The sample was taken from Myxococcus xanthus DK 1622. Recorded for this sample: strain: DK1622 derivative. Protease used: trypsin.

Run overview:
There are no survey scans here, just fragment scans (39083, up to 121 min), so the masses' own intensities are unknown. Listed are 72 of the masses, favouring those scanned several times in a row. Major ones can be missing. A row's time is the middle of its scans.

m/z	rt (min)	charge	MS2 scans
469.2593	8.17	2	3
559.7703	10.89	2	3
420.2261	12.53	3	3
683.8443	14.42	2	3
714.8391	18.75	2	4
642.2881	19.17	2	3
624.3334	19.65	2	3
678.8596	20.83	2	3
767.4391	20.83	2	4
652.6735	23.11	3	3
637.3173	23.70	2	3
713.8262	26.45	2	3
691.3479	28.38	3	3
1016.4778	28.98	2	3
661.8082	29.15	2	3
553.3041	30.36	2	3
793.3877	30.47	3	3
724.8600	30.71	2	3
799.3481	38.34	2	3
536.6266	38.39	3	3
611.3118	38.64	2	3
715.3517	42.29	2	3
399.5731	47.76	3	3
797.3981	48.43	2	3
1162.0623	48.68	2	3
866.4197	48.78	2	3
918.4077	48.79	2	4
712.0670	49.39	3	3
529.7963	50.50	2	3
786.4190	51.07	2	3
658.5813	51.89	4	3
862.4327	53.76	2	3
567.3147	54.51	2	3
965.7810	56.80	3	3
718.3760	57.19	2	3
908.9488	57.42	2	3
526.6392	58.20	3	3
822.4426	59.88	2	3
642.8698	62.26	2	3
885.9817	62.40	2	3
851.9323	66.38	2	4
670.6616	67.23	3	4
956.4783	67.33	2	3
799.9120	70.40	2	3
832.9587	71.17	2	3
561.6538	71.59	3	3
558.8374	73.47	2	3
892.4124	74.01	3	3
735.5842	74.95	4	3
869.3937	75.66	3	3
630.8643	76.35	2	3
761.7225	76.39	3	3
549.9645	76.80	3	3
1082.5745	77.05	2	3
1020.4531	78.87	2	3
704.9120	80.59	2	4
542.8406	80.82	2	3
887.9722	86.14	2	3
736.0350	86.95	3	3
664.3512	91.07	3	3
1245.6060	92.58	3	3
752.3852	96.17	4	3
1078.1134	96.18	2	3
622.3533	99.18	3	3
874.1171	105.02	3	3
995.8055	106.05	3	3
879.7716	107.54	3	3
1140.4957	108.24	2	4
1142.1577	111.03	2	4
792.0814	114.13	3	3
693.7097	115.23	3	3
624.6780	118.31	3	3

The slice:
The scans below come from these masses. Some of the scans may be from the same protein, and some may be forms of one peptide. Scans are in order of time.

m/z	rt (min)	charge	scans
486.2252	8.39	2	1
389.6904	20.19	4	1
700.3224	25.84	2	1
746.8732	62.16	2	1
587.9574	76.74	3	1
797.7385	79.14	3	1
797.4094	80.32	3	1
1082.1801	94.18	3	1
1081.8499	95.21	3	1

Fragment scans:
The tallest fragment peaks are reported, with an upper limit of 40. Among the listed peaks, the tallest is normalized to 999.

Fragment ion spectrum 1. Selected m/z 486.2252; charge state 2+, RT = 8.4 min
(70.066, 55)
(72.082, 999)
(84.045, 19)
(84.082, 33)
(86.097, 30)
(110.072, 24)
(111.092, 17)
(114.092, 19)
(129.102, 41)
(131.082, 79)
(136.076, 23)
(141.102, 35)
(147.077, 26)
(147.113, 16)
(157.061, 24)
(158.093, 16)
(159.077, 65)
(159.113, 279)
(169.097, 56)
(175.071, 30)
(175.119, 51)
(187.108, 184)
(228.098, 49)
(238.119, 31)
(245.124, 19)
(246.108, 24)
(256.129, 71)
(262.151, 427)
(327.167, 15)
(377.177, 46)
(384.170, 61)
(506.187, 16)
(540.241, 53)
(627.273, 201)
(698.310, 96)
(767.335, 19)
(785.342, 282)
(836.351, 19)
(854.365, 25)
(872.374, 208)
Peptide: VSSASYDSR (confidence 99%)
Labelled peaks: 175.119 (y1); 262.151 (y2); 377.177 (y3); 540.241 (y4); 627.273 (y5); 698.310 (y6); 785.342 (y7); 872.374 (y8); 187.108 (b2); 158.093 (y1-NH3); 245.124 (y2-NH3); 767.335 (y7-H2O); 384.170 (y7-H2O^2+); 854.365 (y8-H2O); 169.097 (b2-H2O); 256.129 (b3-H2O); 327.167 (b4-H2O); 159.113 (a2); 131.082 (internal SA-CO); 147.077 (internal SS-CO); 157.061 (internal SS-H2O); 159.077 (internal SA); 175.071 (internal SS); 228.098 (internal SSA-H2O); 246.108 (internal SSA); 72.082 (immonium V); 136.076 (immonium Y)

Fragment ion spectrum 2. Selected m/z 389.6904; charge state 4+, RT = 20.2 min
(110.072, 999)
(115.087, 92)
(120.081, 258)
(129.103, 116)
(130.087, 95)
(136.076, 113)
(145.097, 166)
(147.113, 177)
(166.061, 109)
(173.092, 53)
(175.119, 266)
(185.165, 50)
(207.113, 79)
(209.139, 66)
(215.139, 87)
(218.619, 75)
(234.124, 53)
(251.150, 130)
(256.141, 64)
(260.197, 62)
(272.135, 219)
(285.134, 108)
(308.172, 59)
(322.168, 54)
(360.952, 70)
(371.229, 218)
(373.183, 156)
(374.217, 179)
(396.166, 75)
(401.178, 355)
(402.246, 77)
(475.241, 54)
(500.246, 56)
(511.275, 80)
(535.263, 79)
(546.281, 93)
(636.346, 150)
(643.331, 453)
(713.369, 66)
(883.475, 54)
Peptide: RDEVEFHPAYHR (confidence 99%)
Labelled peaks: 175.119 (y1); 475.241 (y3); 546.281 (y4); 643.331 (y5); 322.168 (y5^2+); 272.135 (b2); 401.178 (b3); 500.246 (b4); 373.183 (a3); 285.134 (internal FH); 110.072 (immonium H); 120.081 (immonium F); 136.076 (immonium Y)
Another precursor seems to contribute: LHVLAHGLTTHAQR [z=4] - 251.150 (b2); 374.217 (y3); 511.275 (y4); 713.369 (y6); 883.475 (y8)

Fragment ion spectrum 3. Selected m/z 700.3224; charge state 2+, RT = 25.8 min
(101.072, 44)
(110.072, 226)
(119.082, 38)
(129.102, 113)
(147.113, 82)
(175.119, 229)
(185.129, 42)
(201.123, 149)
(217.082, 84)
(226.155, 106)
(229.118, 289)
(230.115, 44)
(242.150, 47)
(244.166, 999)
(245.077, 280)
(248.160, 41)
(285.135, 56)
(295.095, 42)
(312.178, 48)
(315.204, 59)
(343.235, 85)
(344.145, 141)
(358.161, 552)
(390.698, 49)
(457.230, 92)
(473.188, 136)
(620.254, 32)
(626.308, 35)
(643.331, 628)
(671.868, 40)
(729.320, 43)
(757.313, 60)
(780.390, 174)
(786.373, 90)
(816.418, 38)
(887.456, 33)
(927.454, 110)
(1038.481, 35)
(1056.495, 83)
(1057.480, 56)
Against scan 2, this peptide measures about 156.10 Da lighter. Recurring here: that scan's y1 and y5. Moved by the same mass: that scan's b3 to 245.077 (b2 here), b4 to 344.145 (b3 here).
Peptide: DEVEFHPAYHR (confidence 99%)
Labelled peaks: 175.119 (y1); 312.178 (y2); 643.331 (y5); 780.390 (y6); 390.698 (y6^2+); 927.454 (y7); 1056.495 (y8); 245.077 (b2); 344.145 (b3); 473.188 (b4); 620.254 (b5); 757.313 (b6); 457.230 (y3-H2O); 626.308 (y5-NH3); 1038.481 (y8-H2O); 217.082 (a2); 729.320 (a6); 201.123 (internal EV-CO); 229.118 (internal EV); 285.135 (internal FH); 358.161 (internal EVE); 110.072 (immonium H)

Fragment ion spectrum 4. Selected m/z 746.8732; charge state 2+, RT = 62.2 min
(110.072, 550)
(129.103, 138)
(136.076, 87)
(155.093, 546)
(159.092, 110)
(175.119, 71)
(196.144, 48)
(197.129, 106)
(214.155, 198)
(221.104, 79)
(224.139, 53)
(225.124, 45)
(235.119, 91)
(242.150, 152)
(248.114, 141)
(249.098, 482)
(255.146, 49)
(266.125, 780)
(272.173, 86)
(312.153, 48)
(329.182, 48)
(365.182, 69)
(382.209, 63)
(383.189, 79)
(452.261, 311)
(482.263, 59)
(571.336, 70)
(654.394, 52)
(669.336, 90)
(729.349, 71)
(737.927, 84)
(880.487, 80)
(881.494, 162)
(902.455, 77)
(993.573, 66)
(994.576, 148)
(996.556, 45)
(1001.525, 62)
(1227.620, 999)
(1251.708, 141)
Peptide: HQPEVAMEWLPR (confidence 99%)
Labelled peaks: 175.119 (y1); 272.173 (y2); 571.336 (y4); 902.455 (y7); 1001.525 (y8); 1227.620 (y10); 266.125 (b2); 255.146 (y2-NH3); 669.336 (y11-H2O^2+); 248.114 (b2-H2O); 249.098 (b2-NH3); 110.072 (immonium H); 159.092 (immonium W)

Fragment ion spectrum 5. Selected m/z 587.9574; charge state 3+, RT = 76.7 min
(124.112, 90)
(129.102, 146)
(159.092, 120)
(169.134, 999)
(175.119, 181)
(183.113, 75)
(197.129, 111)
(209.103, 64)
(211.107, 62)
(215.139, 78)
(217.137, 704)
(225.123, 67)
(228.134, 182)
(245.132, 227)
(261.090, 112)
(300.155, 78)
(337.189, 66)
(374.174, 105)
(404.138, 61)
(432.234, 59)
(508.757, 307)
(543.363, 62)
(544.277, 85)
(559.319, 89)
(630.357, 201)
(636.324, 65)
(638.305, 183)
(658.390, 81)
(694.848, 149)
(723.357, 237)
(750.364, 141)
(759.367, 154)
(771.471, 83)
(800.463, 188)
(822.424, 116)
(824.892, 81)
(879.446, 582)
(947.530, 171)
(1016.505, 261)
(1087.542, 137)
Peptide: LMELGMAHGVSGFAWR (confidence 99%)
Labelled peaks: 175.119 (y1); 432.234 (y3); 636.324 (y5); 723.357 (y6); 822.424 (y7); 879.446 (y8); 1016.505 (y9); 508.757 (y9^2+); 1087.542 (y10); 638.305 (y12^2+); 694.848 (y13^2+); 759.367 (y14^2+); 824.892 (y15^2+); 245.132 (b2); 374.174 (b3); 544.277 (b5); 750.364 (y14-H2O^2+); 217.137 (a2); 209.103 (internal AH); 261.090 (internal ME); 300.155 (internal ELG); 159.092 (immonium W)

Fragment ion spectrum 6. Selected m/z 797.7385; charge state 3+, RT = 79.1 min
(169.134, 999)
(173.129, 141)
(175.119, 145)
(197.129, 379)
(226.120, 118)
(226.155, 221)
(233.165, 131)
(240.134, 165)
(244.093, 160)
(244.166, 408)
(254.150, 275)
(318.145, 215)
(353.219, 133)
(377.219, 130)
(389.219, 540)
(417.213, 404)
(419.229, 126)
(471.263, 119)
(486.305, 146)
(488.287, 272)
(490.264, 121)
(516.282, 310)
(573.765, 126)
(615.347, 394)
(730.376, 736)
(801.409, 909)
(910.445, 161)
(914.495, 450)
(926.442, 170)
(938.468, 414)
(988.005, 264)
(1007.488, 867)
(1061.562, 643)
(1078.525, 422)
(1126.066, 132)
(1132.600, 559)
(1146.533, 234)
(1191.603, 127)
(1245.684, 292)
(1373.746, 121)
Peptide: YGPVVGGEMQQLAFLAN(deam)ENKPK (confidence 98%)
Labelled peaks: 244.166 (y2); 486.305 (y4); 615.347 (y5); 730.376 (y6); 801.409 (y7); 914.495 (y8); 1061.562 (y9); 1132.600 (y10); 1245.684 (y11); 1373.746 (y12); 938.468 (y17^2+); 988.005 (y18^2+); 318.145 (b3); 417.213 (b4); 516.282 (b5); 1146.533 (b11); 226.155 (y2-H2O); 389.219 (a4); 488.287 (a5); 169.134 (internal PV-CO); 197.129 (internal PV); 244.093 (internal EN); 254.150 (internal GPV); 353.219 (internal GPVV)

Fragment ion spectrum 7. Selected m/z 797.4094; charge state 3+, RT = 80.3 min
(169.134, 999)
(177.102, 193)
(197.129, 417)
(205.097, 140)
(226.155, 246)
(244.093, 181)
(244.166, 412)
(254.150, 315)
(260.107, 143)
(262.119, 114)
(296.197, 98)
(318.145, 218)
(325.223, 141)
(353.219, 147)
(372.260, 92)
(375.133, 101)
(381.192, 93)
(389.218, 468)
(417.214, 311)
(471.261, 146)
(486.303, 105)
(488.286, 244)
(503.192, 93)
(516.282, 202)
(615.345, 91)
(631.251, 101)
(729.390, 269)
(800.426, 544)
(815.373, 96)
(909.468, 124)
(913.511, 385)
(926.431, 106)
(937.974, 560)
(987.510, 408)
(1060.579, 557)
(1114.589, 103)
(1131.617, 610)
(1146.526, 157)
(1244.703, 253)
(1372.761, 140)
Against scan 6, the neutral mass is about 0.99 Da lighter. The peaks in common include scan 6's b3, b4, b5, b11, y2, y4 and y5. Moved by the same mass: that scan's y6 to 729.390, y7 to 800.426, y8 to 913.511, y9 to 1060.579, y10 to 1131.617.
Peptide: YGPVVGGEMQQLAFLANENKPK (confidence 99%)
Labelled peaks: 244.166 (y2); 372.260 (y3); 486.303 (y4); 615.345 (y5); 729.390 (y6); 800.426 (y7); 913.511 (y8); 1060.579 (y9); 1131.617 (y10); 1244.703 (y11); 1372.761 (y12); 909.468 (y16^2+); 937.974 (y17^2+); 987.510 (y18^2+); 318.145 (b3); 417.214 (b4); 516.282 (b5); 1146.526 (b11); 226.155 (y2-H2O); 1114.589 (y10-NH3); 389.218 (a4); 488.286 (a5); 169.134 (internal PV-CO); 197.129 (internal PV); 244.093 (internal NE); 254.150 (internal GPV); 260.107 (internal MQ); 296.197 (internal PVV); 353.219 (internal GPVV); 375.133 (internal GGEM)

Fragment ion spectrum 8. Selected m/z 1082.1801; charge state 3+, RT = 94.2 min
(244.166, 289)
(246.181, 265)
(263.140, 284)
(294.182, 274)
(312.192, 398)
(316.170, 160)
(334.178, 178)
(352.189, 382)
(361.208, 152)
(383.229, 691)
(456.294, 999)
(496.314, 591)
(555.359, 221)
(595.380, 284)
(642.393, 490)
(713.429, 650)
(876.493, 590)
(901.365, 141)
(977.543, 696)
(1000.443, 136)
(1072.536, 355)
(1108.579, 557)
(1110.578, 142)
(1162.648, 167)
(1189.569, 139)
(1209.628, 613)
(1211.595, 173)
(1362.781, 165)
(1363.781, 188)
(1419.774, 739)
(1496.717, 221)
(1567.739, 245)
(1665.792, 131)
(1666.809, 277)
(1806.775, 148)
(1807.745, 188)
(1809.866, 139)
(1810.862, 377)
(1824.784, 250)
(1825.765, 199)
Peptide: MALFYLHNQADN(deam)GTSC(cam)PLTMTYASVPALR at M+1 (confidence 85%)
Labelled peaks: 456.294 (y4); 555.359 (y5); 642.393 (y6); 713.429 (y7); 876.493 (y8); 977.543 (y9); 1108.579 (y10); 1209.628 (y11); 1419.774 (y13); 1666.809 (y15); 316.170 (b3); 1189.569 (b10); 1824.784 (b16); 1806.775 (b16-H2O); 1807.745 (b16-NH3); 294.182 (internal PLT-H2O); 312.192 (internal PLT)

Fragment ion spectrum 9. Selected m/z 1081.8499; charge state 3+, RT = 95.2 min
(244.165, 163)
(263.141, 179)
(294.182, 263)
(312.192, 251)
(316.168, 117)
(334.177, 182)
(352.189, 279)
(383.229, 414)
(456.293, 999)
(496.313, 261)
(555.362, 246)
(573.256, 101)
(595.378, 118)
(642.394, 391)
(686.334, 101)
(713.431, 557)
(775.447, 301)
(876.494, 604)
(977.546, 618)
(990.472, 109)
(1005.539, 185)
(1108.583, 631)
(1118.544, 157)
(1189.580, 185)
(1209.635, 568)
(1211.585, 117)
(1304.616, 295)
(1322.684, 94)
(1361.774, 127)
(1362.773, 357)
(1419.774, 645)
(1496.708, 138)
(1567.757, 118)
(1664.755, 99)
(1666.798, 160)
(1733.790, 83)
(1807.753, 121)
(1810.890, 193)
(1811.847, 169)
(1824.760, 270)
Peptide: MALFYLHNQADN(deam)GTSC(cam)PLTMTYASVPALR (confidence 90%)
Labelled peaks: 456.293 (y4); 555.362 (y5); 642.394 (y6); 713.431 (y7); 876.494 (y8); 977.546 (y9); 1108.583 (y10); 1209.635 (y11); 1419.774 (y13); 1666.798 (y15); 316.168 (b3); 990.472 (b8); 1118.544 (b9); 1189.580 (b10); 1304.616 (b11); 1664.755 (b15); 1824.760 (b16); 1807.753 (b16-NH3); 294.182 (internal PLT-H2O); 312.192 (internal PLT)

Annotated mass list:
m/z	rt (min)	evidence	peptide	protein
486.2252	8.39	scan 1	VSSASYDSR	Acyl-CoA dehydrogenase (Q1CVZ9)
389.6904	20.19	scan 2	RDEVEFHPAYHR	Acyl-CoA dehydrogenase (Q1CVZ9)
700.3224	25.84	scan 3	DEVEFHPAYHR	Acyl-CoA dehydrogenase (Q1CVZ9)
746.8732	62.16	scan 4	HQPEVAMEWLPR	Acyl-CoA dehydrogenase (Q1CVZ9)
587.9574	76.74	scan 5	LMELGMAHGVSGFAWR	Acyl-CoA dehydrogenase (Q1CVZ9)
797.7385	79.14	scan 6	YGPVVGGEMQQLAFLAN(deam)ENKPK	Acyl-CoA dehydrogenase (Q1CVZ9)
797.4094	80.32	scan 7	YGPVVGGEMQQLAFLANENKPK	Acyl-CoA dehydrogenase (Q1CVZ9)
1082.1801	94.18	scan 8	MALFYLHNQADN(deam)GTSC(cam)PLTMTYASVPALR at M+1	Acyl-CoA dehydrogenase (Q1CVZ9)
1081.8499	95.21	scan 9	MALFYLHNQADN(deam)GTSC(cam)PLTMTYASVPALR	Acyl-CoA dehydrogenase (Q1CVZ9)

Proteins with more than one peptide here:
- Scans 1, 2, 3, 4, 5, 6, 7, 8 and 9: 7 peptides of Acyl-CoA dehydrogenase (MXAN_7311, Q1CVZ9). These scans cover residues 53-74, 85-112 and 124-173 of its 558 residues.